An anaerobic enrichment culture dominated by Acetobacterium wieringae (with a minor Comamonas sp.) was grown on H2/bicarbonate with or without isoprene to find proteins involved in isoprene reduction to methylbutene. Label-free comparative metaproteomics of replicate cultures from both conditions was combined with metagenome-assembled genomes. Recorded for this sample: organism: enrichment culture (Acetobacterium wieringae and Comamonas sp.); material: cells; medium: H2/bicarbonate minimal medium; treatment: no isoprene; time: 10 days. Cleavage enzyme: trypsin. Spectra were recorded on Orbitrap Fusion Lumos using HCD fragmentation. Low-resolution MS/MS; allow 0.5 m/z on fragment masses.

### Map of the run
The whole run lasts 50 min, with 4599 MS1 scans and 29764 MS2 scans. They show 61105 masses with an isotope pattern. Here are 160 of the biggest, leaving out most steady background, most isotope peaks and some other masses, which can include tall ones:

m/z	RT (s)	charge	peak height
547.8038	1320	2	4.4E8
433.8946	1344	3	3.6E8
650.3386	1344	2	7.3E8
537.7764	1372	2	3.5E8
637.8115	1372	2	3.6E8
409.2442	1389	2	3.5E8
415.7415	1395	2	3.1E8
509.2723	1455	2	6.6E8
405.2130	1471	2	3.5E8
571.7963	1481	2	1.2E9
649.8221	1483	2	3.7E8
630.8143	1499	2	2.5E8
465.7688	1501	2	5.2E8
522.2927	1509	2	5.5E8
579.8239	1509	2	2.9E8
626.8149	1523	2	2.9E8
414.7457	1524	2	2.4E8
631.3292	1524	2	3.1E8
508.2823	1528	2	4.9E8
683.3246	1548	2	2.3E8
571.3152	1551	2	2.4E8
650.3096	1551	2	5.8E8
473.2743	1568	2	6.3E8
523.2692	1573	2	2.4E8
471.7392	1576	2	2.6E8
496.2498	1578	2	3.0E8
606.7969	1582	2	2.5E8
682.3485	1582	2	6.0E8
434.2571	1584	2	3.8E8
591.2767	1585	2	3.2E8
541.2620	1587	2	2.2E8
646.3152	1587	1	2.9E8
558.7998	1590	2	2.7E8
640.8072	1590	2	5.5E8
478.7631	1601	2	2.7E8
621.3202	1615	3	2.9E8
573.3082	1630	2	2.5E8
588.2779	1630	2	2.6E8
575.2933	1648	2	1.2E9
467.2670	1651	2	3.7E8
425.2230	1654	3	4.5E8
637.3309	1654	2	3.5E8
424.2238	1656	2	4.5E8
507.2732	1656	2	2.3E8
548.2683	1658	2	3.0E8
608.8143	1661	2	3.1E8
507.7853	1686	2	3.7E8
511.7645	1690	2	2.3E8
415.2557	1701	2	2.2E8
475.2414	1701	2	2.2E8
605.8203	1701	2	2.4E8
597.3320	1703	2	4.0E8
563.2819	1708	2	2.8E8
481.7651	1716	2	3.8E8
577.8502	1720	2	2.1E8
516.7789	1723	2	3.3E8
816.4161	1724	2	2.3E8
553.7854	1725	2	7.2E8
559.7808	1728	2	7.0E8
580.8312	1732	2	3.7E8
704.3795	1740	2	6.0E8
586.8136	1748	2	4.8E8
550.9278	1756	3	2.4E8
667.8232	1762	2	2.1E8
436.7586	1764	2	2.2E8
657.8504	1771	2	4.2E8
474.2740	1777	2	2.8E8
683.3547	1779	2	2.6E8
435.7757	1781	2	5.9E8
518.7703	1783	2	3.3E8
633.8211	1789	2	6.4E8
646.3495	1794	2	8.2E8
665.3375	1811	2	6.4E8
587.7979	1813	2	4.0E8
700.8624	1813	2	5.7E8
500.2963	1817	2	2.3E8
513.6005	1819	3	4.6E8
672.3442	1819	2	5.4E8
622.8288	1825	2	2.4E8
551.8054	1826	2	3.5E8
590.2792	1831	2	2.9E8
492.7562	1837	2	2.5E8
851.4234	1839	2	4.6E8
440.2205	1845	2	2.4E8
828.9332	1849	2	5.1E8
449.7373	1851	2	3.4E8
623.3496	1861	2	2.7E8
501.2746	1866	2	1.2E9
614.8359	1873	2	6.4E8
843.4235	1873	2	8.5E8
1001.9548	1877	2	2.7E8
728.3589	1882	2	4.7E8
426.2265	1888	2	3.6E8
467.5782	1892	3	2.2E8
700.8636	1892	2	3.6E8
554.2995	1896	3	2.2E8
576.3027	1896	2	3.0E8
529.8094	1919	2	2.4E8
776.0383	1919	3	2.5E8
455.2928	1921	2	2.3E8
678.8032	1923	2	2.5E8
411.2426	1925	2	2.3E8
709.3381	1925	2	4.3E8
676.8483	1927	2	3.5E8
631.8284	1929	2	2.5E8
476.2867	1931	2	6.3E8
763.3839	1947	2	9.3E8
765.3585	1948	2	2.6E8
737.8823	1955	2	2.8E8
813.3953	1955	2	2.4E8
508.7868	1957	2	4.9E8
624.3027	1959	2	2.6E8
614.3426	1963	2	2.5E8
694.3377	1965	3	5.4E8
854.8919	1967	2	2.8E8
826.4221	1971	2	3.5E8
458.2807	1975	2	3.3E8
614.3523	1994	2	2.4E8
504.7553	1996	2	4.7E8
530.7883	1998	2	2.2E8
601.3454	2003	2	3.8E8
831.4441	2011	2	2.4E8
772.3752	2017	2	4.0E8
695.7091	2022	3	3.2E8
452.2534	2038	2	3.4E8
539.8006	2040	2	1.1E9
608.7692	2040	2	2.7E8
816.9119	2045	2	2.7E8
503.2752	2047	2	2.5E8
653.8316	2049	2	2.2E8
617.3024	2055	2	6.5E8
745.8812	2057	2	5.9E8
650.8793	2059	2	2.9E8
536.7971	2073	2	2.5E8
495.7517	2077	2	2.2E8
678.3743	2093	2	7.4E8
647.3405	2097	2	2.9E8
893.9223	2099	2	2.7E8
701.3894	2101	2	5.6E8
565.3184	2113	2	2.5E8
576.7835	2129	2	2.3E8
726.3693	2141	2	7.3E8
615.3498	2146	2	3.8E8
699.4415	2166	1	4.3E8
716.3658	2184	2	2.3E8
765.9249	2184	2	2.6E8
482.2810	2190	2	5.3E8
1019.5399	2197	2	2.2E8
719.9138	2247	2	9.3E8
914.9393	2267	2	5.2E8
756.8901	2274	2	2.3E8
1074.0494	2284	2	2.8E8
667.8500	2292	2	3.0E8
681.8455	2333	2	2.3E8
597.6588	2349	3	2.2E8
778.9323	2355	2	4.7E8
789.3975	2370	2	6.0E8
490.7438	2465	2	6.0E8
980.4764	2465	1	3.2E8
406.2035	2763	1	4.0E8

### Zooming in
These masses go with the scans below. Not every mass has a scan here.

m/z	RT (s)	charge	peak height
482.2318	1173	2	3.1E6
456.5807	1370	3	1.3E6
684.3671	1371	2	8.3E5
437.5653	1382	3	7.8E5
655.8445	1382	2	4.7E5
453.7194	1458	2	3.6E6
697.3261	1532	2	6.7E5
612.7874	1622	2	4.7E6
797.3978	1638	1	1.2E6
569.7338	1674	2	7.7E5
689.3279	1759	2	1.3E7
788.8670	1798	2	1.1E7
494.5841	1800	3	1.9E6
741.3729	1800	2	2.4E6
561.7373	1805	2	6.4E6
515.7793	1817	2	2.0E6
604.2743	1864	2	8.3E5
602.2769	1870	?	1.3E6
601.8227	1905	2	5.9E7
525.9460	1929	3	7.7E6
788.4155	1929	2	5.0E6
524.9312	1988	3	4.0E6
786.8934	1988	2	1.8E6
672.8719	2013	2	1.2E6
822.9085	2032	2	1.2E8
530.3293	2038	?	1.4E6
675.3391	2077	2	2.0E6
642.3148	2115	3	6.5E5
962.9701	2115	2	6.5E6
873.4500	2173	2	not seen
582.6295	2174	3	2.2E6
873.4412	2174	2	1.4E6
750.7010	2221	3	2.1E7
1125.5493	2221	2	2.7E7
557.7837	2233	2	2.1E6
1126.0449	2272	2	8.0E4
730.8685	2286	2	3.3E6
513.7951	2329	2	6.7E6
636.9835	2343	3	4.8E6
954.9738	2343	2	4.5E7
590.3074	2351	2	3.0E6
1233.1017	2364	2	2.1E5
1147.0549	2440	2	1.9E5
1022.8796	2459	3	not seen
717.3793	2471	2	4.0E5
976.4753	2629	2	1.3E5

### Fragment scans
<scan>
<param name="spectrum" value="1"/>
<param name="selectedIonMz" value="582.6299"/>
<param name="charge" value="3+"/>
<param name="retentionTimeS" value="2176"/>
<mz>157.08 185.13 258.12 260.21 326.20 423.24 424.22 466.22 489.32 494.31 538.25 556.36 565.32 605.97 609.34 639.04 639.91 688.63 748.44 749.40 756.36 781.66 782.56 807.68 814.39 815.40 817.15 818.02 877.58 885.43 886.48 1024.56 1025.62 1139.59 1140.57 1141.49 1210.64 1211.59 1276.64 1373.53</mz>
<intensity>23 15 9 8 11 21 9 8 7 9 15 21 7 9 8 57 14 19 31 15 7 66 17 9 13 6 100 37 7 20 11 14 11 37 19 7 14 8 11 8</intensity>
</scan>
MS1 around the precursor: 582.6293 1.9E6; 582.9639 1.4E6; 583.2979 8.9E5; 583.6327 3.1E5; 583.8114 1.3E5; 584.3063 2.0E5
Ion assignments: y2+ = 260.21; y3+ = 423.24; y4+ = 538.25; y5++ = 326.20; y6+ = 748.44; y7+ = 877.58; y8+ = 1024.56; y9+ = 1139.59; y10+ = 1276.64; y10++ = 639.04; y11++ = 688.63; y13++ = 781.66; y14++ = 817.15; b2+ = 185.13; a2+ = 157.08; y6+ isotope = 749.40; y8+ isotope = 1025.62; y9+ isotope = 1140.57
Plausible peptides:
1) IAGEVHDFEPLDYIK (secure, 99%)

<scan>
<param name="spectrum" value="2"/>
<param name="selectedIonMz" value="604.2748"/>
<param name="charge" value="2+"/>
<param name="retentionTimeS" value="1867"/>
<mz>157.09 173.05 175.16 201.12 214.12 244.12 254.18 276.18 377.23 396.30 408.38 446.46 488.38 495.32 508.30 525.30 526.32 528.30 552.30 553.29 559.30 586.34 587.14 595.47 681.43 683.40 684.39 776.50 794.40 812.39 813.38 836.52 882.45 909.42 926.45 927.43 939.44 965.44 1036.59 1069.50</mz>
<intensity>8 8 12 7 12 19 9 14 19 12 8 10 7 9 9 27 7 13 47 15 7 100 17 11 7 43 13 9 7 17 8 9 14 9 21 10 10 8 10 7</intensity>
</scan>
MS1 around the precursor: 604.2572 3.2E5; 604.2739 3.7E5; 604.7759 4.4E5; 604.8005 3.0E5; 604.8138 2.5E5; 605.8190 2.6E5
Ion assignments: y3+ = 408.38; y4+ = 495.32; y5+ = 552.30; y6+ = 683.40; y7+ = 812.39; y8+ = 926.45; b4+ = 396.30; b5+ = 525.30; y2-H2O+ = 276.18; y7-H2O+ = 794.40; y8-NH3+ = 909.42; b5-NH3+ = 508.30; a3+ = 254.18; precursor-H2O++ = 595.47; b5+ isotope = 526.32; y5+ isotope = 553.29; y6+ isotope = 684.39; y7+ isotope = 813.38; y8+ isotope = 927.43
Plausible peptides:
1) (-17.03)-QAVNEMGSNFK (secure, 99%)

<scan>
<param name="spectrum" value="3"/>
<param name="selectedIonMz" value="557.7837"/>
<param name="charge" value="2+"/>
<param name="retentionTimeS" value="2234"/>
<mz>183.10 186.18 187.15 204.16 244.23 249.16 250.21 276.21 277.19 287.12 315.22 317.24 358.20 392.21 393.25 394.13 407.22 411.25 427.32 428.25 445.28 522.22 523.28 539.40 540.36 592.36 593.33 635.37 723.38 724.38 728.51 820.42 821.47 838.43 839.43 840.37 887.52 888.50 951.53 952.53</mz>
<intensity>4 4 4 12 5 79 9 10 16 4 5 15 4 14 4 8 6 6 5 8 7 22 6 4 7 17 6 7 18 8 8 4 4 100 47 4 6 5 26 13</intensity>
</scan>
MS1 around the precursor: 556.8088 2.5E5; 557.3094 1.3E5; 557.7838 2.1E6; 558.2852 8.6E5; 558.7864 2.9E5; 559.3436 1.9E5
Ion assignments: y2+ = 204.16; y3+ = 317.24; y4+ = 445.28; y5+ = 592.36; y6+ = 723.38; y7+ = 838.43; y8+ = 951.53; b2+ = 277.19; b3+ = 392.21; b4+ = 523.28; y2-H2O+ = 186.18; y4-H2O+ = 427.32; y4-NH3+ = 428.25; y7-H2O+ = 820.42; y7-NH3+ = 821.47; a2+ = 249.16; b3+ isotope = 393.25; y5+ isotope = 593.33; y6+ isotope = 724.38; y7+ isotope = 839.43; y8+ isotope = 952.53
Plausible peptides:
1) YLDMFQIGK (secure, 99%)

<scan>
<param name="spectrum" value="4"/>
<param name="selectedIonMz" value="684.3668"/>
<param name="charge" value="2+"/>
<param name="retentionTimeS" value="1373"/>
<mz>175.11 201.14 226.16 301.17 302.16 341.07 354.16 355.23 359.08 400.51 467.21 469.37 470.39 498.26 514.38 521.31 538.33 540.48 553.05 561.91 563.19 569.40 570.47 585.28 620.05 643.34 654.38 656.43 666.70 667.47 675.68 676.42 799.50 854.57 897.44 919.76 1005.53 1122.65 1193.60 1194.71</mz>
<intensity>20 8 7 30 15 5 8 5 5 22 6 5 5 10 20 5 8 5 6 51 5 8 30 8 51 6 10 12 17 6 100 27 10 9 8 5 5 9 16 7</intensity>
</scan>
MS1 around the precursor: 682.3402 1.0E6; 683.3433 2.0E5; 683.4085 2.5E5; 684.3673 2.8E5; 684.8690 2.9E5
Ion assignments: y1+ = 175.11; y4+ = 514.38; y5+ = 643.34; y6+ = 799.50; y6++ = 400.51; y9++ = 570.47; y10++ = 620.05; b5+ = 569.40; b7+ = 854.57; b10+ = 1193.60; y7-NH3+ = 897.44; y9-NH3+ = 1122.65; a2+ = 201.14; precursor-H2O++ = 675.68; b10+ isotope = 1194.71
Plausible peptides:
1) EVPKDREPLER (probable, 90%)

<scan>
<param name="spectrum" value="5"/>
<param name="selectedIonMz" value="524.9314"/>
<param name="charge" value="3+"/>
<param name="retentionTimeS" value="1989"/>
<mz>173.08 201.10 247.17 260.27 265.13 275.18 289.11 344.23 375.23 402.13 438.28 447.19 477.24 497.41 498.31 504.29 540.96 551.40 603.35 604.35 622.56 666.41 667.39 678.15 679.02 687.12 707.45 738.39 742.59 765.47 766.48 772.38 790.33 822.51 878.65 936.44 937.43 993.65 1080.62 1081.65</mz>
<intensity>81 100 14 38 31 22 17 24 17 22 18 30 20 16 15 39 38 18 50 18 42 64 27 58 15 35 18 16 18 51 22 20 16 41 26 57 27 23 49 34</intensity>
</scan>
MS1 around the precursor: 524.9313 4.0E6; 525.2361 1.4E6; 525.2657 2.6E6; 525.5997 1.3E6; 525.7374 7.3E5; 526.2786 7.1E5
Ion assignments: y2+ = 275.18; y3+ = 438.28; y4+ = 551.40; y5+ = 666.41; y6+ = 765.47; y7+ = 878.65; y8+ = 993.65; y8++ = 497.41; y9+ = 1080.62; y9++ = 540.96; y10++ = 622.56; y11++ = 687.12; b2+ = 201.10; b4++ = 247.17; y12-H2O++ = 742.59; b7-H2O+ = 790.33; a2+ = 173.08; y5+ isotope = 667.39; y6+ isotope = 766.48; y9+ isotope = 1081.65
Plausible peptides:
1) AEEYSDLVDLYKK (secure, 99%)

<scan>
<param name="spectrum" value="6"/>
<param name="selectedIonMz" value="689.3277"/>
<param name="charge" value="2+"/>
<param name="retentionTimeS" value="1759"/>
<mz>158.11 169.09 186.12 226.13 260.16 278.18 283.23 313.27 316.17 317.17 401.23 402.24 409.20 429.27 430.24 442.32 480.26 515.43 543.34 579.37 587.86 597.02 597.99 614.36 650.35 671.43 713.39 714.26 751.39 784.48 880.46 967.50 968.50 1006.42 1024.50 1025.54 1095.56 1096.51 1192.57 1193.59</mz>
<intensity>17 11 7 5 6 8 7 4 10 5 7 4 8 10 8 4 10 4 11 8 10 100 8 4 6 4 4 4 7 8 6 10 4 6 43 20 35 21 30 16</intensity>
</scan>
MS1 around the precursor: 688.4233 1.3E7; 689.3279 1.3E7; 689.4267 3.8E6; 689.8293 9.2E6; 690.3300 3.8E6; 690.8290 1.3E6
Ion assignments: y2+ = 278.18; y3+ = 409.20; y5+ = 579.37; y6+ = 650.35; y7+ = 751.39; y9+ = 967.50; y10+ = 1024.50; y11+ = 1095.56; y12+ = 1192.57; y12++ = 597.02; b2+ = 186.12; b3+ = 283.23; y2-H2O+ = 260.16; y10-H2O+ = 1006.42; y12-H2O++ = 587.86; b2-NH3+ = 169.09; a2+ = 158.11; y4+ or b6-H2O+ = 480.26; y9+ isotope = 968.50; y10+ isotope = 1025.54; y11+ isotope = 1096.51; y12+ isotope = 1193.59
Plausible peptides:
1) NAPAGSETAVAMMK (secure, 99%)

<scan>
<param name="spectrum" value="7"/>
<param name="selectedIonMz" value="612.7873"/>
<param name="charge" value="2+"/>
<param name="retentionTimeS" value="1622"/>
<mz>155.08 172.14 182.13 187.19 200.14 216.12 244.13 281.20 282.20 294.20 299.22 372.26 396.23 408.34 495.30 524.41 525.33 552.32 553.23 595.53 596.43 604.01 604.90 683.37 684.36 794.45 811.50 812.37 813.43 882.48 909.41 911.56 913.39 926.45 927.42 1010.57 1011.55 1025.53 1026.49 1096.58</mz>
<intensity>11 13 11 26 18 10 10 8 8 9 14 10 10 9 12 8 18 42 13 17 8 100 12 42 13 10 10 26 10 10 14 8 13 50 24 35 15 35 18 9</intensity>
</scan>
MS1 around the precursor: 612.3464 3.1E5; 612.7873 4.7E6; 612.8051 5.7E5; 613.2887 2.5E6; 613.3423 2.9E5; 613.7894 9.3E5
Relative to scan 2, the neutral mass is about 17.02 Da heavier. Recurring here: scan 2's y3+, y4+, y5+, y6+, y7+ and y8+.
Ion assignments: y2+ = 294.20; y3+ = 408.34; y4+ = 495.30; y5+ = 552.32; y6+ = 683.37; y7+ = 812.37; y8+ = 926.45; y9+ = 1025.53; y10+ = 1096.58; b2+ = 200.14; b3+ = 299.22; y8-NH3+ = 909.41; b2-H2O+ = 182.13; b3-H2O+ = 281.20; b3-NH3+ = 282.20; b4-NH3+ = 396.23; b5-H2O+ = 524.41; b5-NH3+ = 525.33; b9-H2O+ = 913.39; a2+ = 172.14; precursor-H2O++ = 604.01; y5+ isotope = 553.23; y6+ isotope = 684.36; y7+ isotope = 813.43; y8+ isotope = 927.42; y9+ isotope = 1026.49
Plausible peptides:
1) QAVNEMGSNFK (secure, 99%)

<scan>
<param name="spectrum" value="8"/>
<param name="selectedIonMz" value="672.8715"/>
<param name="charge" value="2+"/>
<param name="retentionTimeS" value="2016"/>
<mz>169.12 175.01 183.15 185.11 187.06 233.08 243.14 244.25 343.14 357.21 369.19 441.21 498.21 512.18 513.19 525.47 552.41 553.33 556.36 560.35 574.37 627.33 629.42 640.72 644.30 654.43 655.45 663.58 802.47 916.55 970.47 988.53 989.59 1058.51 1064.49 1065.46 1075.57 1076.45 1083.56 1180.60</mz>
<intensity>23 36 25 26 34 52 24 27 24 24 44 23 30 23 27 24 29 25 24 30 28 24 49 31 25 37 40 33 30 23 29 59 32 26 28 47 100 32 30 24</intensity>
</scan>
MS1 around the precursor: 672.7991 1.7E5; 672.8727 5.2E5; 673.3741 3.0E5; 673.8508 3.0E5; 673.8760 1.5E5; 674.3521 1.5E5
Ion assignments: y7+ = 802.47; y9+ = 988.53; y10+ = 1075.57; b4+ = 357.21; y2-NH3+ = 243.14; y9-H2O+ = 970.47; y10-NH3+ = 1058.51; b6-H2O+ = 525.47; b12-H2O+ = 1180.60; precursor-H2O++ = 663.58; y9+ isotope = 989.59; y10+ isotope = 1076.45
Plausible peptides:
1) LGVSGENISEVIK (uncertain, 50%)

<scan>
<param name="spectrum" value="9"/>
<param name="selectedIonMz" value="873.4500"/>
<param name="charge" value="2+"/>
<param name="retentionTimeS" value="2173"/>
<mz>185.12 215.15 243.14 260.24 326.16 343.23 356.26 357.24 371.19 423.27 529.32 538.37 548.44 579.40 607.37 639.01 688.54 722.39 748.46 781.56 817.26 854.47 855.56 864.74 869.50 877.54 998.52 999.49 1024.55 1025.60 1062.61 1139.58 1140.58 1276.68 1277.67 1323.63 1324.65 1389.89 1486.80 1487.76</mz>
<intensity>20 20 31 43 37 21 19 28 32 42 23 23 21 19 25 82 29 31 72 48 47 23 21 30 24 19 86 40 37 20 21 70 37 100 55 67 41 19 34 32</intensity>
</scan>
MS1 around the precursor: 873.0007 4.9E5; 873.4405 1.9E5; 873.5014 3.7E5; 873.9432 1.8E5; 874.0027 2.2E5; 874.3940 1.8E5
The same neutral mass as scan 1, at another charge and at about the same time. Recurring here: scan 1's y7+, y8+, y9+, y10+, y10++, y11++, y13++ and y14++.
Ion assignments: y2+ = 260.24; y3+ = 423.27; y4+ = 538.37; y6+ = 748.46; y7+ = 877.54; y8+ = 1024.55; y9+ = 1139.58; y10+ = 1276.68; y10++ = 639.01; y11++ = 688.54; y13++ = 781.56; y14++ = 817.26; b2+ = 185.12; b4+ = 371.19; b6+ = 607.37; b7+ = 722.39; b8+ = 869.50; b9+ = 998.52; b10++ = 548.44; b12+ = 1323.63; b13+ = 1486.80; a4+ = 343.23; a6+ = 579.40; precursor-H2O++ = 864.74; b9+ isotope = 999.49; y8+ isotope = 1025.60; y9+ isotope = 1140.58; y10+ isotope = 1277.67; b12+ isotope = 1324.65; b13+ isotope = 1487.76
Plausible peptides:
1) IAGEVHDFEPLDYIK (probable, 90%)

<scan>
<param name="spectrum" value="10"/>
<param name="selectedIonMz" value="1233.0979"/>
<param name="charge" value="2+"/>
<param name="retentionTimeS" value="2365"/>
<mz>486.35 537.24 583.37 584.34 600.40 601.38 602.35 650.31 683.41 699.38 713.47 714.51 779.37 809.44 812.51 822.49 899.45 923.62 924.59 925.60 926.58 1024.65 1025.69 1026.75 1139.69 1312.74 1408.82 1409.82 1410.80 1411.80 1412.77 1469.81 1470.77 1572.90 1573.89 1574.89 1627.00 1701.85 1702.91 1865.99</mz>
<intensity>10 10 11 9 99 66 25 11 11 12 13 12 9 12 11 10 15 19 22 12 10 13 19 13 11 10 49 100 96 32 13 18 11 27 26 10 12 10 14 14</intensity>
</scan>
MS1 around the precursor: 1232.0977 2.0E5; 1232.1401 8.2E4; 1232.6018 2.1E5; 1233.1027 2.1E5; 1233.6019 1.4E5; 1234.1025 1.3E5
Ion assignments: y8+ = 899.45; y14+ = 1469.81; b7+ = 699.38; b8+ = 812.51; a11+ = 1025.69; a17+ = 1701.85; y14+ isotope = 1470.77
Plausible peptides:
1) LAEAADQLALGAVDIDYSMANDAK (uncertain, 60%)

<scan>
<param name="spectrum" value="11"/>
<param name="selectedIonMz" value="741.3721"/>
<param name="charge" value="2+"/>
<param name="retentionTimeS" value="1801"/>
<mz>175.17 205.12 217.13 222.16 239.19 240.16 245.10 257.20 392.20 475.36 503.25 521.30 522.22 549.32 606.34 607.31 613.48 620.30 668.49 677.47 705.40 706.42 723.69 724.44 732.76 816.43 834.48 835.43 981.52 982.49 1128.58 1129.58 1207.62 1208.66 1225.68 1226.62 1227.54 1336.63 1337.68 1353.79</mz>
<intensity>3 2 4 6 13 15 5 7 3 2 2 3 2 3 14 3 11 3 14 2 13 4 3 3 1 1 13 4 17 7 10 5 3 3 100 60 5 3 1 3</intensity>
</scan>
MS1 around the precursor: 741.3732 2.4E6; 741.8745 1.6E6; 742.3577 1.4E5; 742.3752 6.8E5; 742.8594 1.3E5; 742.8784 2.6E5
Ion assignments: y1+ = 175.17; y5+ = 549.32; y6+ = 606.34; y7+ = 705.40; y8+ = 834.48; y9+ = 981.52; y10+ = 1128.58; y11+ = 1225.68; y11++ = 613.48; y12+ = 1353.79; b2+ = 257.20; y8-H2O+ = 816.43; y11-H2O+ = 1207.62; y11-NH3+ = 1208.66; y12-NH3+ = 1336.63; y12-H2O++ = 668.49; b2-H2O+ = 239.19; b2-NH3+ = 240.16; a5+ = 620.30; y6+ isotope = 607.31; y7+ isotope = 706.42; y8+ isotope = 835.43; y9+ isotope = 982.49; y10+ isotope = 1129.58; y11+ isotope = 1226.62; y12-NH3+ isotope = 1337.68
Plausible peptides:
1) KQPFFEVGSASER (secure, 99%)

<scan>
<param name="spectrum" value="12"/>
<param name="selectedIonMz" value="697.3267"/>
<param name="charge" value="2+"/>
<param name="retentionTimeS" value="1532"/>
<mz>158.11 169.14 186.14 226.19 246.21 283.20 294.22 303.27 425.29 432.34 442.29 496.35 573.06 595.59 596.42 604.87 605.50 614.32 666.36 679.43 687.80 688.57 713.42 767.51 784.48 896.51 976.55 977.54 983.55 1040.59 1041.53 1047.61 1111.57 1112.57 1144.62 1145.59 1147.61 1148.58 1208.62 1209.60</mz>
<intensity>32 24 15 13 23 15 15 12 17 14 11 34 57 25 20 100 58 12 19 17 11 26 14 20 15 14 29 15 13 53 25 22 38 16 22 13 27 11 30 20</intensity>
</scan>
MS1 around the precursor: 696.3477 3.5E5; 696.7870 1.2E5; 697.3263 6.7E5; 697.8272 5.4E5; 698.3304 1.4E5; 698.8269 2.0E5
Compared with scan 6, the neutral mass is about 16.00 Da heavier. The peaks in common include scan 6's b2+ and b3+. Shifted by that mass: scan 6's y2+ to 294.22, y3+ to 425.29, y6+ to 666.36, y7+ to 767.51, y9+ to 983.55.
Ion assignments: y2+ = 294.22; y3+ = 425.29; y4+ = 496.35; y6+ = 666.36; y7+ = 767.51; y8+ = 896.51; y9+ = 983.55; y10+ = 1040.59; y11+ = 1111.57; y12+ = 1208.62; y12++ = 604.87; b2+ = 186.14; b3+ = 283.20; b2-NH3+ = 169.14; a2+ = 158.11; precursor-H2O++ = 688.57; y10+ isotope = 1041.53; y11+ isotope = 1112.57; y12+ isotope = 1209.60
Plausible peptides:
1) NAPAGSETAVAMM(+15.99)K (probable, 85%)
2) NAPAGSETAVAM(+15.99)MK (outside chance, 10%)

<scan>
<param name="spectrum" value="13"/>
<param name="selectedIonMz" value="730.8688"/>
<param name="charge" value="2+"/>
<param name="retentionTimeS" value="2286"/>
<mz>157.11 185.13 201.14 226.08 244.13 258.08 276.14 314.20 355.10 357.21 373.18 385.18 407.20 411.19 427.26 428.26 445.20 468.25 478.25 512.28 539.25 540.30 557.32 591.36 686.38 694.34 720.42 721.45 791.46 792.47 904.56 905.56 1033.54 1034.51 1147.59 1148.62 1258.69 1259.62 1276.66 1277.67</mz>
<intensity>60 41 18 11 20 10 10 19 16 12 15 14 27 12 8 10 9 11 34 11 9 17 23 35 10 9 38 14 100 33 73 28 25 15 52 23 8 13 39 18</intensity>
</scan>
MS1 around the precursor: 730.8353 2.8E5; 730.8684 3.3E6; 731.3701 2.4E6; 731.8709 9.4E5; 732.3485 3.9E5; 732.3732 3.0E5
Ion assignments: y2+ = 276.14; y3+ = 407.20; y4+ = 478.25; y5+ = 591.36; y6+ = 720.42; y7+ = 791.46; y8+ = 904.56; y9+ = 1033.54; y10+ = 1147.59; y11+ = 1276.66; b2+ = 185.13; b3+ = 314.20; b4+ = 428.26; b5+ = 557.32; y2-H2O+ = 258.08; y11-H2O+ = 1258.69; y11-NH3+ = 1259.62; y12-H2O++ = 686.38; b4-NH3+ = 411.19; b5-H2O+ = 539.25; b5-NH3+ = 540.30; a2+ = 157.11; y6+ isotope = 721.45; y7+ isotope = 792.47; y8+ isotope = 905.56; y9+ isotope = 1034.51; y10+ isotope = 1148.62; y11+ isotope = 1277.67
Plausible peptides:
1) ALENELAELAMEK (secure, 99%)

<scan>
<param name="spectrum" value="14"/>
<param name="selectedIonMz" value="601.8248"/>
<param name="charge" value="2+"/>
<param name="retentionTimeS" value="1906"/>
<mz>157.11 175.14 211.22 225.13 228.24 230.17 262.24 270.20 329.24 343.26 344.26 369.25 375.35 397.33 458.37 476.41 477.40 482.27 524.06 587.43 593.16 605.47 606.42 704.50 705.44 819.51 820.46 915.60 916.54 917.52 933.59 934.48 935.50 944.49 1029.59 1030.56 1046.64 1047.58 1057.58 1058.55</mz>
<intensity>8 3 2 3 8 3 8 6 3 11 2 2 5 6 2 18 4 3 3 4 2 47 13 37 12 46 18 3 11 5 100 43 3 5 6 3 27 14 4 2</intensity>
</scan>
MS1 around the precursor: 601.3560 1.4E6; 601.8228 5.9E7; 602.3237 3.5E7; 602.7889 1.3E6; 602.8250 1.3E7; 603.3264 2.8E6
Ion assignments: y1+ = 175.14; y2+ = 262.24; y3+ = 375.35; y4+ = 476.41; y5+ = 605.47; y6+ = 704.50; y7+ = 819.51; y8+ = 933.59; y9+ = 1046.64; y9++ = 524.06; b3+ = 270.20; y5-H2O+ = 587.43; y8-H2O+ = 915.60; y8-NH3+ = 916.54; y9-NH3+ = 1029.59; b5-NH3+ = 482.27; y4+ isotope = 477.40; y5+ isotope = 606.42; y6+ isotope = 705.44; y7+ isotope = 820.46; y8-NH3+ isotope = 917.52; y8+ isotope = 934.48; y9-NH3+ isotope = 1030.56; y9+ isotope = 1047.58
Plausible peptides:
1) GVINDVETISR (secure, 99%)

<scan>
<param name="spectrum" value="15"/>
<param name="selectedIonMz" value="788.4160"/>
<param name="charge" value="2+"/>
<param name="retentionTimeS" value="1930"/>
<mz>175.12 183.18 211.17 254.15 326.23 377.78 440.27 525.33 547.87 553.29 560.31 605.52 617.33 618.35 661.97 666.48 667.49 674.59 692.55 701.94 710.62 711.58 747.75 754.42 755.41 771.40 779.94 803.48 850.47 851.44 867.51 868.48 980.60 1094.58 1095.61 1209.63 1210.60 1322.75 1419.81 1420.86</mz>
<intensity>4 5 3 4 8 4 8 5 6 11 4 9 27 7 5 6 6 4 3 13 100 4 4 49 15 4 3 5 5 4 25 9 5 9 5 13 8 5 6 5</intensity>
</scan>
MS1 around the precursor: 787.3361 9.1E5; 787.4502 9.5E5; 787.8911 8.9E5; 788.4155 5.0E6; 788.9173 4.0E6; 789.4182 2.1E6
Ion assignments: y1+ = 175.12; y5+ = 560.31; y6+ = 617.33; y7+ = 754.42; y7++ = 377.78; y8+ = 867.51; y9+ = 980.60; y10+ = 1094.58; y10++ = 547.87; y11+ = 1209.63; y11++ = 605.52; y12+ = 1322.75; y12++ = 661.97; y13+ = 1419.81; y13++ = 710.62; b3+ = 254.15; y8-NH3+ = 850.47; y6+ isotope = 618.35; y7+ isotope = 755.41; y8+ isotope = 868.48; y10+ isotope = 1095.61; y11+ isotope = 1210.60; y13+ isotope = 1420.86
Plausible peptides:
1) GVPIDNLIHGGAQER (secure, 99%)

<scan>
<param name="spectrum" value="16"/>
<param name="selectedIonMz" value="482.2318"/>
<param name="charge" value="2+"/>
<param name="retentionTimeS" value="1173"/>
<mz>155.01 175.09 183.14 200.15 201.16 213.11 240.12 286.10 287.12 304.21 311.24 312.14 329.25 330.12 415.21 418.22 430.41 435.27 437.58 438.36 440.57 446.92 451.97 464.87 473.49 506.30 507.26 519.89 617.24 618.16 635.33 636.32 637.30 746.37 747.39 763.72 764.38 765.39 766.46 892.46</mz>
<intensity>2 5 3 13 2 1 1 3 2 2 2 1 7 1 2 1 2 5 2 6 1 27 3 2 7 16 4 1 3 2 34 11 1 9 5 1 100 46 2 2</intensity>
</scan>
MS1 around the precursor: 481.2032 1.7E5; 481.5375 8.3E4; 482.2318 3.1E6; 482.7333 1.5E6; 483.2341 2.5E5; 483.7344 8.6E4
Ion assignments: y1+ = 175.09; y2+ = 304.21; y3+ = 435.27; y4+ = 506.30; y5+ = 635.33; y6+ = 764.38; y7+ = 892.46; y7++ = 446.92; b2+ = 200.15; b3+ = 329.25; y2-H2O+ = 286.10; y5-H2O+ = 617.24; y6-H2O+ = 746.37; b2-NH3+ = 183.14; b3-H2O+ = 311.24; precursor-H2O++ = 473.49; y4+ isotope = 507.26; y5+ isotope = 636.32; y6+ isotope = 765.39
Plausible peptides:
1) AKEEAMER (secure, 99%)

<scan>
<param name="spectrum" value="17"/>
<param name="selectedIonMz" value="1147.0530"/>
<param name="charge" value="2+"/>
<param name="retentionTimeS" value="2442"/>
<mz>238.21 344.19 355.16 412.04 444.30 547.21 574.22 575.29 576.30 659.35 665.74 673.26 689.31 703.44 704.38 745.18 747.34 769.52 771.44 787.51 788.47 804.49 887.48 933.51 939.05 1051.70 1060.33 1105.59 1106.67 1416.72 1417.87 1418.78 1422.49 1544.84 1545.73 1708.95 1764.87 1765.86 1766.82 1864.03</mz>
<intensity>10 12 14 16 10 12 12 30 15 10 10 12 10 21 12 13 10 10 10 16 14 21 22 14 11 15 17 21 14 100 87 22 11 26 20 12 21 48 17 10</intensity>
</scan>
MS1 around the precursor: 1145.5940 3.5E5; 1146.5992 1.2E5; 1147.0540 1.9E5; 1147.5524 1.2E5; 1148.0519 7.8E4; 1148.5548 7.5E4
Ion assignments: y7+ = 804.49; y8+ = 933.51; y10+ = 1105.59; y13+ = 1416.72; y14+ = 1544.84; y16+ = 1764.87; y17+ = 1864.03; y20++ = 1060.33; y7-NH3+ = 787.51; y10+ isotope = 1106.67; y13+ isotope = 1417.87; y14+ isotope = 1545.73
Plausible peptides:
1) (+43.01)-MPSAVGYQPTLATEMGALQER (outside chance, 35%)

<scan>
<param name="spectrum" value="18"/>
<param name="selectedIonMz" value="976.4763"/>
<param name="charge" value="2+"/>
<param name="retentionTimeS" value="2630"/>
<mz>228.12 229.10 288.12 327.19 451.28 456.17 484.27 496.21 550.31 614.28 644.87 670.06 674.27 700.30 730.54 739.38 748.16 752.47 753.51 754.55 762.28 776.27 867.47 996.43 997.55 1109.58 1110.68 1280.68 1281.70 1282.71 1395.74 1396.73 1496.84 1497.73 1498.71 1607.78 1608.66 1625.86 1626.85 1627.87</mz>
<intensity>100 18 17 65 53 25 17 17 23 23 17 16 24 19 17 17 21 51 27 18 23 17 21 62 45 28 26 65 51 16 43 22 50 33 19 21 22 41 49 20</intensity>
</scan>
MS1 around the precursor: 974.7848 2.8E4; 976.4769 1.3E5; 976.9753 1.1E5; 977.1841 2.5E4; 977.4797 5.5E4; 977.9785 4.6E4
Ion assignments: y2+ = 288.12; y3+ = 451.28; y4+ = 550.31; y6+ = 752.47; y7+ = 867.47; y8+ = 996.43; y9+ = 1109.58; y11+ = 1280.68; y12+ = 1395.74; y13+ = 1496.84; y14+ = 1625.86; b2+ = 228.12; b3+ = 327.19; b4+ = 456.17; y14-H2O+ = 1607.78; y6+ isotope = 753.51; y8+ isotope = 997.55; y11+ isotope = 1281.70; y12+ isotope = 1396.73; y13+ isotope = 1497.73; y14-H2O+ isotope = 1608.66; y14+ isotope = 1626.85
Plausible peptides:
1) (+43.01)-ALVETDGNIEDAMVYLR (probable, 85%)

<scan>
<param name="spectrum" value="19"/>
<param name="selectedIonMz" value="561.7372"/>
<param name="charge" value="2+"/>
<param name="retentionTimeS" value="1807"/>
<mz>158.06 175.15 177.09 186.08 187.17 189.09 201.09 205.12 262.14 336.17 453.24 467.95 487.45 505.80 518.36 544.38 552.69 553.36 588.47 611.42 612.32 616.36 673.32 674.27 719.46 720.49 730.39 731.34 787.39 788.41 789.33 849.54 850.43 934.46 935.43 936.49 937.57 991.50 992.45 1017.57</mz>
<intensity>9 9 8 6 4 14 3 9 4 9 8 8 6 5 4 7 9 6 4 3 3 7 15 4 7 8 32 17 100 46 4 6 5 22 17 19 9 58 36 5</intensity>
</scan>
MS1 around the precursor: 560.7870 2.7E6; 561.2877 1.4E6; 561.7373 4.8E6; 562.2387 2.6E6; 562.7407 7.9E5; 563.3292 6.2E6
Ion assignments: y1+ = 175.15; y3+ = 453.24; y4+ = 616.36; y5+ = 673.32; y6+ = 730.39; y7+ = 787.39; y8+ = 934.46; y8++ = 467.95; y9+ = 991.50; b2+ = 189.09; b3+ = 336.17; y1-NH3+ = 158.06; precursor-H2O++ = 552.69; y5+ isotope = 674.27; y6+ isotope = 731.34; y7+ isotope = 788.41; y9+ isotope = 992.45
Plausible peptides:
1) MGFGGGYYDR (secure, 99%)

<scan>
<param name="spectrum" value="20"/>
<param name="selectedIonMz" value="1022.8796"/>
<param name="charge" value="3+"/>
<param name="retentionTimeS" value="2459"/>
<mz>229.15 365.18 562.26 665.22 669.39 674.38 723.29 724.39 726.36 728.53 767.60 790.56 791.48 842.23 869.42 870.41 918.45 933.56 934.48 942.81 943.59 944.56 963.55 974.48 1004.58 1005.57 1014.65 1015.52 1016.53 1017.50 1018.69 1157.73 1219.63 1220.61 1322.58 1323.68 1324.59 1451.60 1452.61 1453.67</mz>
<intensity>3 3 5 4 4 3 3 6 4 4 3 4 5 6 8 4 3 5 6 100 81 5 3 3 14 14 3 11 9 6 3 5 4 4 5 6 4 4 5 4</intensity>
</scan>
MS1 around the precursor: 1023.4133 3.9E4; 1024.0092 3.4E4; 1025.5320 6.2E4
Ion assignments: y7+ = 790.56; y8+ = 918.45; y11+ = 1219.63; y18++ = 1014.65; b4++ = 229.15; b9+ = 942.81; y11+ isotope = 1220.61
Plausible peptides:
1) LSKQLAAVMPAHVIYPQVDSQPAGFSRR (favoured, 80%)

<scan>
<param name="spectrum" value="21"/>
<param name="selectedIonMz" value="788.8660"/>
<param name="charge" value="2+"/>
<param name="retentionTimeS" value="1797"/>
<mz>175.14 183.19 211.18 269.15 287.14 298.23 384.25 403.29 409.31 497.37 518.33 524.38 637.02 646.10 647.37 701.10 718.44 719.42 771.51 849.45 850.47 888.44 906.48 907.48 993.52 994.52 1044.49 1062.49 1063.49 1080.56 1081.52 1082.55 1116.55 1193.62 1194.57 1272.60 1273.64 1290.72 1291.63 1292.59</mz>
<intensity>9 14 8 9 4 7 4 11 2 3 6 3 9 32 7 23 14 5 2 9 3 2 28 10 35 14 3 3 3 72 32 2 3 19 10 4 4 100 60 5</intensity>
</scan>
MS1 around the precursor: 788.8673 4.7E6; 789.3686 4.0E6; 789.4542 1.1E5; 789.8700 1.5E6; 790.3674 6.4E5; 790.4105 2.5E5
Ion assignments: y1+ = 175.14; y3+ = 403.29; y4+ = 518.33; y5+ = 647.37; y6+ = 718.44; y7+ = 849.45; y8+ = 906.48; y9+ = 993.52; y10+ = 1080.56; y11+ = 1193.62; y12+ = 1290.72; y12++ = 646.10; b3+ = 287.14; b4+ = 384.25; b5+ = 497.37; y8-H2O+ = 888.44; y10-H2O+ = 1062.49; y12-H2O+ = 1272.60; y12-H2O++ = 637.02; y13-H2O++ = 701.10; b3-H2O+ = 269.15; y6+ isotope = 719.42; y7+ isotope = 850.47; y8+ isotope = 907.48; y9+ isotope = 994.52; y10+ isotope = 1081.52; y11+ isotope = 1194.57; y12+ isotope = 1291.63
Plausible peptides:
1) ASQPLSSGMAEDIDR (secure, 99%)

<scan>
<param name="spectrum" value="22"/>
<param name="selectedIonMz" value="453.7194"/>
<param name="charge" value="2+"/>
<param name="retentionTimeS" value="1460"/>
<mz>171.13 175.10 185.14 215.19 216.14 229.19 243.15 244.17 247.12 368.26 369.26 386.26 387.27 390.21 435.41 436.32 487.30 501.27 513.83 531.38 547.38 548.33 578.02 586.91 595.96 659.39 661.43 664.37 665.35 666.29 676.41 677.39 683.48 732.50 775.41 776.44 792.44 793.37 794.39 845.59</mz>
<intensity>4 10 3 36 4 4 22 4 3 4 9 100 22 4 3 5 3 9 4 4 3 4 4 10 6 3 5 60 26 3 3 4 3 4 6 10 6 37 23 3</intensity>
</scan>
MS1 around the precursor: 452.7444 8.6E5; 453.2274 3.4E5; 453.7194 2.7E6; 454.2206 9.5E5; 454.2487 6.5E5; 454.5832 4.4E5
Ion assignments: y1+ = 175.10; y3+ = 386.26; y4+ = 501.27; y5+ = 664.37; y6+ = 793.37; b2+ = 243.15; y3-H2O+ = 368.26; y3-NH3+ = 369.26; y6-H2O+ = 775.41; y6-NH3+ = 776.44; a2+ = 215.19; y3+ isotope = 387.27; y5+ isotope = 665.35; y6+ isotope = 794.39
Plausible peptides:
1) IEYDPNR (probable, 90%)

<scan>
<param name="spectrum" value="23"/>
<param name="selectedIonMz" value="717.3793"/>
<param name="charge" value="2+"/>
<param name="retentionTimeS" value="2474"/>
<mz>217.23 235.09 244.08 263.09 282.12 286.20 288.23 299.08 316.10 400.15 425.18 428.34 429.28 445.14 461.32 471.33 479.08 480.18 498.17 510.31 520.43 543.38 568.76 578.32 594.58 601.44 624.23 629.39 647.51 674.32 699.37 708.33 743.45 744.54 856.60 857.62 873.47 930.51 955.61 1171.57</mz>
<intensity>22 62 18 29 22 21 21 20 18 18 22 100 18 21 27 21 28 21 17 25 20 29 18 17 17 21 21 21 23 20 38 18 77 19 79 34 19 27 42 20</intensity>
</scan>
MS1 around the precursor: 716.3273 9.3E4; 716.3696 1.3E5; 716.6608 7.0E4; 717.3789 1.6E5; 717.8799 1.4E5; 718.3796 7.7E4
Ion assignments: y4+ = 428.34; y5+ = 543.38; y7+ = 743.45; y8+ = 856.60; y9+ = 955.61; y11+ = 1171.57; b2+ = 263.09; b4+ = 479.08; b5+ = 578.32; b4-H2O+ = 461.32; b6-NH3+ = 674.32; b8-H2O+ = 873.47; a2+ = 235.09; precursor-H2O++ = 708.33; y4+ isotope = 429.28; y7+ isotope = 744.54; y8+ isotope = 857.62
Plausible peptides:
1) N(+0.98)FSEVISIDPIAK (probable, 95%)

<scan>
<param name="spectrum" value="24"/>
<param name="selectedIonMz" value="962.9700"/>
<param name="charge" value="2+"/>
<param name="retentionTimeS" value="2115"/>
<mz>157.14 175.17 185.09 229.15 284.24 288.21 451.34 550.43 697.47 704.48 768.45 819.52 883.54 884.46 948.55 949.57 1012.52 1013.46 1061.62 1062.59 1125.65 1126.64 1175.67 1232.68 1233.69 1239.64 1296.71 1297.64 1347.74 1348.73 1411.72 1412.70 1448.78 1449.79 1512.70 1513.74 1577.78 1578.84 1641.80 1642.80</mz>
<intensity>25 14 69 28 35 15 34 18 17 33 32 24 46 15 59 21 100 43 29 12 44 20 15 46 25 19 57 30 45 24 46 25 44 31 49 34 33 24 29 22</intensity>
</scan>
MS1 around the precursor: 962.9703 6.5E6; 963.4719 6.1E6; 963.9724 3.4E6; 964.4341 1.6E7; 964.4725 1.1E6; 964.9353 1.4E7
Compared with scan 18, the neutral mass is about 27.01 Da lighter. Shared peaks include scan 18's y2+, y3+ and y4+.
Ion assignments: y1+ = 175.17; y2+ = 288.21; y3+ = 451.34; y4+ = 550.43; y5+ = 697.47; y6+ = 768.45; y7+ = 883.54; y8+ = 1012.52; y9+ = 1125.65; y10+ = 1239.64; y11+ = 1296.71; y12+ = 1411.72; y13+ = 1512.70; y14+ = 1641.80; b2+ = 185.09; b3+ = 284.24; y1-H2O+ or a2+ = 157.14; y7+ isotope = 884.46; y8+ isotope = 1013.46; y9+ isotope = 1126.64; y11+ isotope = 1297.64; y12+ isotope = 1412.70; y13+ isotope = 1513.74; y14+ isotope = 1642.80
Plausible peptides:
1) ALVETDGNIEDAM(+15.99)VYLR (secure, 99%)

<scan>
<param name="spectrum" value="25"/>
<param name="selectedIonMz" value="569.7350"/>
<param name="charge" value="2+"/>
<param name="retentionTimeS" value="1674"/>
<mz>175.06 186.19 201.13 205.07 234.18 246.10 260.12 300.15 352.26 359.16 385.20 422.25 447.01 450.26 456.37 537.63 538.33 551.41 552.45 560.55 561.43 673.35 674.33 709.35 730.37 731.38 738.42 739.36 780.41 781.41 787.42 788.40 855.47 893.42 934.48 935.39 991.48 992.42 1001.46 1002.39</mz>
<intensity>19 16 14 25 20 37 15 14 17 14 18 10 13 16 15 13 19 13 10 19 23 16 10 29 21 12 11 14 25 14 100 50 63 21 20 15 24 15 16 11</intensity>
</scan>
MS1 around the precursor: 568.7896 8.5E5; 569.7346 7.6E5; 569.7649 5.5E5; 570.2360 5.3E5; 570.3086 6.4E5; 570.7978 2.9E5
Against scan 19, the neutral mass is about 16.00 Da heavier. Recurring here: that scan's y1+, y5+, y6+, y7+, y8+ and y9+. Shifted by that mass: scan 19's b2+ to 205.07, b3+ to 352.26.
Ion assignments: y1+ = 175.06; y5+ = 673.35; y6+ = 730.37; y7+ = 787.42; y8+ = 934.48; y9+ = 991.48; b2+ = 205.07; b3+ = 352.26; y6+ isotope = 731.38; y7+ isotope = 788.40; y8+ isotope = 935.39; y9+ isotope = 992.42
Plausible peptides:
1) M(+15.99)GFGGGYYDR (secure, 99%)

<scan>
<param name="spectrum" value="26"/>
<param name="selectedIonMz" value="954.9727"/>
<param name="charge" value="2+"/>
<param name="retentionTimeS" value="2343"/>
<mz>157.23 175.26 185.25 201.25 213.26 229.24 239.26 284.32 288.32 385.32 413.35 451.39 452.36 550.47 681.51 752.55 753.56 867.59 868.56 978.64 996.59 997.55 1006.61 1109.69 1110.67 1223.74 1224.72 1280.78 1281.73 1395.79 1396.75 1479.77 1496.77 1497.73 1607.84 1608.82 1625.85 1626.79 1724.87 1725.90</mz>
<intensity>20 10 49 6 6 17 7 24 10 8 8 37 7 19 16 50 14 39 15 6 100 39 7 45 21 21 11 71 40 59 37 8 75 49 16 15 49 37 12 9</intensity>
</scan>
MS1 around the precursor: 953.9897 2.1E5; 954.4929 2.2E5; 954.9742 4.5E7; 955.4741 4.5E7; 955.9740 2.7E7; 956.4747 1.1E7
Against scan 24, the neutral mass is about 15.99 Da lighter. The peaks in common include that scan's b2+, b3+, y1+, y2+, y3+ and y4+. Shifted by that mass: scan 24's y5+ to 681.51, y6+ to 752.55, y7+ to 867.59, y8+ to 996.59, y9+ to 1109.69.
Ion assignments: y1+ = 175.26; y2+ = 288.32; y3+ = 451.39; y4+ = 550.47; y5+ = 681.51; y6+ = 752.55; y7+ = 867.59; y8+ = 996.59; y9+ = 1109.69; y10+ = 1223.74; y11+ = 1280.78; y12+ = 1395.79; y13+ = 1496.77; y14+ = 1625.85; y15+ = 1724.87; b2+ = 185.25; b3+ = 284.32; b4+ = 413.35; y8-H2O+ = 978.64; y13-NH3+ = 1479.77; y14-H2O+ = 1607.84; a4+ = 385.32; a2+ or y1-H2O+ = 157.23; y3+ isotope = 452.36; y6+ isotope = 753.56; y7+ isotope = 868.56; y8+ isotope = 997.55; y9+ isotope = 1110.67; y10+ isotope = 1224.72; y11+ isotope = 1281.73; y12+ isotope = 1396.75; y13+ isotope = 1497.73; y14+ isotope = 1626.79; y15+ isotope = 1725.90
Plausible peptides:
1) ALVETDGNIEDAMVYLR (secure, 99%)

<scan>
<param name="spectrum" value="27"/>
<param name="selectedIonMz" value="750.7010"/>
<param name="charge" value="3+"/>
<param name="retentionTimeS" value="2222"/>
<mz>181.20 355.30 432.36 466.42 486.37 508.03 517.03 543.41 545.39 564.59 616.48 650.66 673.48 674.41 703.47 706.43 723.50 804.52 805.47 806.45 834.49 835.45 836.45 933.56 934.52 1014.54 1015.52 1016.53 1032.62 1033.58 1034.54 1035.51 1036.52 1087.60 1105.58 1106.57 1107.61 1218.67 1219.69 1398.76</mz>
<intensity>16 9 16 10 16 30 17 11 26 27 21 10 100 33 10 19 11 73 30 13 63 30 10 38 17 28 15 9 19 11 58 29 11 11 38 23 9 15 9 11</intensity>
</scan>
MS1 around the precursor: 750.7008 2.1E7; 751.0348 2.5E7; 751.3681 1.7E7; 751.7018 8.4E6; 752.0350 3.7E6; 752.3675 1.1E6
Ion assignments: y3+ = 432.36; y4+ = 545.39; y5+ = 616.48; y6+ = 673.48; y7+ = 804.52; y8+ = 933.56; y9+ = 1034.54; y10+ = 1105.58; y11+ = 1218.67; b5+ = 486.37; b6+ = 543.41; b7+ = 706.43; b8+ = 834.49; b9++ = 466.42; b10+ = 1032.62; b10++ = 517.03; y10-H2O+ = 1087.60; y13-H2O+ = 1398.76; b10-H2O+ = 1014.54; b10-H2O++ = 508.03; b11-H2O++ = 564.59; b13-H2O++ = 650.66; y6+ isotope = 674.41; y7+ isotope = 805.47; b8+ isotope = 835.45; y8+ isotope = 934.52; b10-H2O+ isotope = 1015.52; b10+ isotope = 1033.58; y9+ isotope = 1035.51; y10+ isotope = 1106.57; y11+ isotope = 1219.69
Plausible peptides:
1) MPSAVGYQPTLATEMGALQER (secure, 99%)

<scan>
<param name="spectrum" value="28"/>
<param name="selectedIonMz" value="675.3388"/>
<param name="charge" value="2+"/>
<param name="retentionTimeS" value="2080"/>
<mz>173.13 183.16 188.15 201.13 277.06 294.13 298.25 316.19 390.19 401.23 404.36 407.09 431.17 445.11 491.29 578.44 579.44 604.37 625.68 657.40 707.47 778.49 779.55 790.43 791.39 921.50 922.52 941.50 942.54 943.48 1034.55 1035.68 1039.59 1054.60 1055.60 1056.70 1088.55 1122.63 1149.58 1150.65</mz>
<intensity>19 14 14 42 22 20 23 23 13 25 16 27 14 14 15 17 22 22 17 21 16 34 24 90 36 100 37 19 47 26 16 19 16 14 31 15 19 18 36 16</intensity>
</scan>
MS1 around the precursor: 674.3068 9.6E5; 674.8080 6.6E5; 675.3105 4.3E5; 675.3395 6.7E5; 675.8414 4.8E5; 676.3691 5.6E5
Ion assignments: y4+ = 404.36; y5+ = 491.29; y6+ = 604.37; y8+ = 790.43; y9+ = 921.50; y10+ = 1034.55; y11+ = 1149.58; b2+ = 201.13; b3+ = 316.19; b11+ = 1088.55; b2-H2O+ = 183.16; b3-H2O+ = 298.25; a2+ = 173.13; a4+ = 401.23; y8+ isotope = 791.39; y9+ isotope = 922.52; y11+ isotope = 1150.65
Plausible peptides:
1) VTDIMGEISAASR (secure, 99%)

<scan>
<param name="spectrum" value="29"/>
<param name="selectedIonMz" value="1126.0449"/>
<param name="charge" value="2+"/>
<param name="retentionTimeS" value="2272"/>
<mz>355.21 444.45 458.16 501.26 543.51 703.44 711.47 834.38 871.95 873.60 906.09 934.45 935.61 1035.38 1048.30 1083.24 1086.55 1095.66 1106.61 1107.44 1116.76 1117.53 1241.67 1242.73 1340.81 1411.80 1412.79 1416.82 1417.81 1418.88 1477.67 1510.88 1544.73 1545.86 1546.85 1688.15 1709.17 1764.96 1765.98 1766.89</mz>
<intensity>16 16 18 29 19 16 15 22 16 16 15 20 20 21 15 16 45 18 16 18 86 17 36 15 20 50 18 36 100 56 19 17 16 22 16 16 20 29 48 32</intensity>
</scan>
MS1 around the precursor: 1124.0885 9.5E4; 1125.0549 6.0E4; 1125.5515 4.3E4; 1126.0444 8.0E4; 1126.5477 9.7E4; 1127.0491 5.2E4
Ion assignments: y8+ = 934.45; y9+ = 1035.38; y10+ = 1106.61; y13+ = 1417.81; y14+ = 1545.86; y15+ = 1709.17; y16+ = 1765.98; b6+ = 543.51; b8+ = 834.38; precursor-H2O++ = 1116.76; y13+ isotope = 1418.88; y14+ isotope = 1546.85; y16+ isotope = 1766.89
Plausible peptides:
1) MPSAVGYQPTLATEMGALQ(+0.98)ER (uncertain, 60%)

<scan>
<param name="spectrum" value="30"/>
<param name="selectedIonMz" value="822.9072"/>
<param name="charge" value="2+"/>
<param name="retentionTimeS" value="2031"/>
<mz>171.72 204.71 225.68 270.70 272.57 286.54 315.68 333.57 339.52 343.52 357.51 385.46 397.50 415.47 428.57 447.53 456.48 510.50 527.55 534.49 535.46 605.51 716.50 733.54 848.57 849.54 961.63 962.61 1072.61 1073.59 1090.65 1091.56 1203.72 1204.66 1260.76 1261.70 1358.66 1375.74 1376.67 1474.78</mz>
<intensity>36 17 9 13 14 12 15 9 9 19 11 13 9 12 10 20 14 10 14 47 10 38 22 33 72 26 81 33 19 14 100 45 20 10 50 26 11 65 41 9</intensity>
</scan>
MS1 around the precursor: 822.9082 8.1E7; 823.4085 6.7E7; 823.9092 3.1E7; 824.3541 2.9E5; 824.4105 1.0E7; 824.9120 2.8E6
Ion assignments: y4+ = 447.53; y5+ = 534.49; y6+ = 605.51; y7+ = 733.54; y8+ = 848.57; y9+ = 961.63; y10+ = 1090.65; y11+ = 1203.72; y12+ = 1260.76; y13+ = 1375.74; y14+ = 1474.78; b4+ = 385.46; y7-NH3+ = 716.50; y10-H2O+ = 1072.61; a4+ = 357.51; a6+ = 527.55; y5+ isotope = 535.46; y8+ isotope = 849.54; y9+ isotope = 962.61; y10+ isotope = 1091.56; y11+ isotope = 1204.66; y12+ isotope = 1261.70; y13+ isotope = 1376.67
Plausible peptides:
1) GLVDGLELDQASNEGK (secure, 99%)

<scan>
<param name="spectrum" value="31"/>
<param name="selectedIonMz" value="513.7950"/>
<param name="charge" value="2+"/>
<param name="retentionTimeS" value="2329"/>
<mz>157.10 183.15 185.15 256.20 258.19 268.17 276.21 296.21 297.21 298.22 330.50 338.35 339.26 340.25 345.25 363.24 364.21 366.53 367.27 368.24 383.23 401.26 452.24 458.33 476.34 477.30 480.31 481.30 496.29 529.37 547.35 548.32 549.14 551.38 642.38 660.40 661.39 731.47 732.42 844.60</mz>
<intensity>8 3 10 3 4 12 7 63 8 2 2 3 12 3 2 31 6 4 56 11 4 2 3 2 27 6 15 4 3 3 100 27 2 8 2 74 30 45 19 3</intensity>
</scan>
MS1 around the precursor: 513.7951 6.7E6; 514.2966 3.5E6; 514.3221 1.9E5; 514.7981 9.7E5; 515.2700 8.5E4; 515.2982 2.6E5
Ion assignments: y2+ = 276.21; y3+ = 363.24; y4+ = 476.34; y5+ = 547.35; y6+ = 660.40; y7+ = 731.47; y8+ = 844.60; b2+ = 183.15; b3+ = 296.21; b4+ = 367.27; b5+ = 480.31; b6+ = 551.38; y2-H2O+ = 258.19; y3-H2O+ = 345.25; y5-H2O+ = 529.37; y6-H2O+ = 642.38; a3+ = 268.17; a4+ = 339.26; y3+ isotope = 364.21; b4+ isotope = 368.24; y4+ isotope = 477.30; b5+ isotope = 481.30; y5+ isotope = 548.32; y6+ isotope = 661.39; y7+ isotope = 732.42
Plausible peptides:
1) (-17.03)-QALALALSEK (secure, 99%)

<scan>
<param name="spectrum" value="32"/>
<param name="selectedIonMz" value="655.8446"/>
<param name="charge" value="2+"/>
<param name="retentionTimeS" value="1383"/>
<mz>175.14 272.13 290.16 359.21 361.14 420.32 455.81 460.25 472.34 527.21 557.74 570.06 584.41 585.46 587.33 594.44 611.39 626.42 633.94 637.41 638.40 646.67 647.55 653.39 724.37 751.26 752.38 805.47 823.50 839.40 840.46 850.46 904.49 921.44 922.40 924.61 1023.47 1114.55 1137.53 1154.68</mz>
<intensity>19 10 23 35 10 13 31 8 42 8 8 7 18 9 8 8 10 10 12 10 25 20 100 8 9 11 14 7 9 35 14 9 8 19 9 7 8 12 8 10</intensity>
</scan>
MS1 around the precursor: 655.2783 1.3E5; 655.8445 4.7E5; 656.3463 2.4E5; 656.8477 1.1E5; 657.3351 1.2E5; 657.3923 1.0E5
Ion assignments: y1+ = 175.14; y4+ = 472.34; y8+ = 924.61; y9++ = 527.21; y10+ = 1154.68; b7+ = 839.40; b7++ = 420.32; b8++ = 455.81; b9+ = 1023.47; y10-NH3+ = 1137.53; a3+ = 359.21; b6+ or y6+ = 724.37; precursor-H2O++ = 646.67; b7+ isotope = 840.46
Plausible peptides:
1) RTEAEHDAIIR (secure, 99%)

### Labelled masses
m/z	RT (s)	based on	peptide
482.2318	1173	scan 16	AKEEAMER
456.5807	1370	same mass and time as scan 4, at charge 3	EVPKDREPLER
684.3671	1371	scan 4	EVPKDREPLER
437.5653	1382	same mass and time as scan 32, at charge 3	RTEAEHDAIIR
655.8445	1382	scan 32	RTEAEHDAIIR
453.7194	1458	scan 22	IEYDPNR
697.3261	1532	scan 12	NAPAGSETAVAMM(+15.99)K (site uncertain)
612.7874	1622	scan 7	QAVNEMGSNFK
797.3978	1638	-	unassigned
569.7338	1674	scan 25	M(+15.99)GFGGGYYDR
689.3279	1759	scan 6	NAPAGSETAVAMMK
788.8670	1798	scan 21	ASQPLSSGMAEDIDR
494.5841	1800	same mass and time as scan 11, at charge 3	KQPFFEVGSASER
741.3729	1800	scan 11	KQPFFEVGSASER
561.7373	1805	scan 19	MGFGGGYYDR
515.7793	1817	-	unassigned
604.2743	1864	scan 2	(-17.03)-QAVNEMGSNFK
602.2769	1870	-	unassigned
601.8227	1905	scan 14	GVINDVETISR
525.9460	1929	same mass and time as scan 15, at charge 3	GVPIDNLIHGGAQER
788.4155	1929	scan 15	GVPIDNLIHGGAQER
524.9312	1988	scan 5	AEEYSDLVDLYKK
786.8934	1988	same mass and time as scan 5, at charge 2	AEEYSDLVDLYKK
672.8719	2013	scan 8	LGVSGENISEVIK (only a guess)
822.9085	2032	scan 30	GLVDGLELDQASNEGK
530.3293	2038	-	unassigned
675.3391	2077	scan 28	VTDIMGEISAASR
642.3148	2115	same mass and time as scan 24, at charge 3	ALVETDGNIEDAM(+15.99)VYLR
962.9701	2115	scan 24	ALVETDGNIEDAM(+15.99)VYLR
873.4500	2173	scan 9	IAGEVHDFEPLDYIK
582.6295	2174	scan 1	IAGEVHDFEPLDYIK
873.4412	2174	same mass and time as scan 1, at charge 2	IAGEVHDFEPLDYIK
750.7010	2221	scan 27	MPSAVGYQPTLATEMGALQER
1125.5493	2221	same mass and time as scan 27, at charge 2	MPSAVGYQPTLATEMGALQER
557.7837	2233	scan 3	YLDMFQIGK
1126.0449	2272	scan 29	MPSAVGYQPTLATEMGALQ(+0.98)ER (uncertain)
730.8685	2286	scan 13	ALENELAELAMEK
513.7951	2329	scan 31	(-17.03)-QALALALSEK
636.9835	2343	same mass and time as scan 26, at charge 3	ALVETDGNIEDAMVYLR
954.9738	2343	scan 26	ALVETDGNIEDAMVYLR
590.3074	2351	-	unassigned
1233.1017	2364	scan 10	LAEAADQLALGAVDIDYSMANDAK (uncertain)
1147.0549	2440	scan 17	(+43.01)-MPSAVGYQPTLATEMGALQER (only a guess)
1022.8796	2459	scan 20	LSKQLAAVMPAHVIYPQVDSQPAGFSRR (uncertain)
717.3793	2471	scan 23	N(+0.98)FSEVISIDPIAK
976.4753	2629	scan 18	(+43.01)-ALVETDGNIEDAMVYLR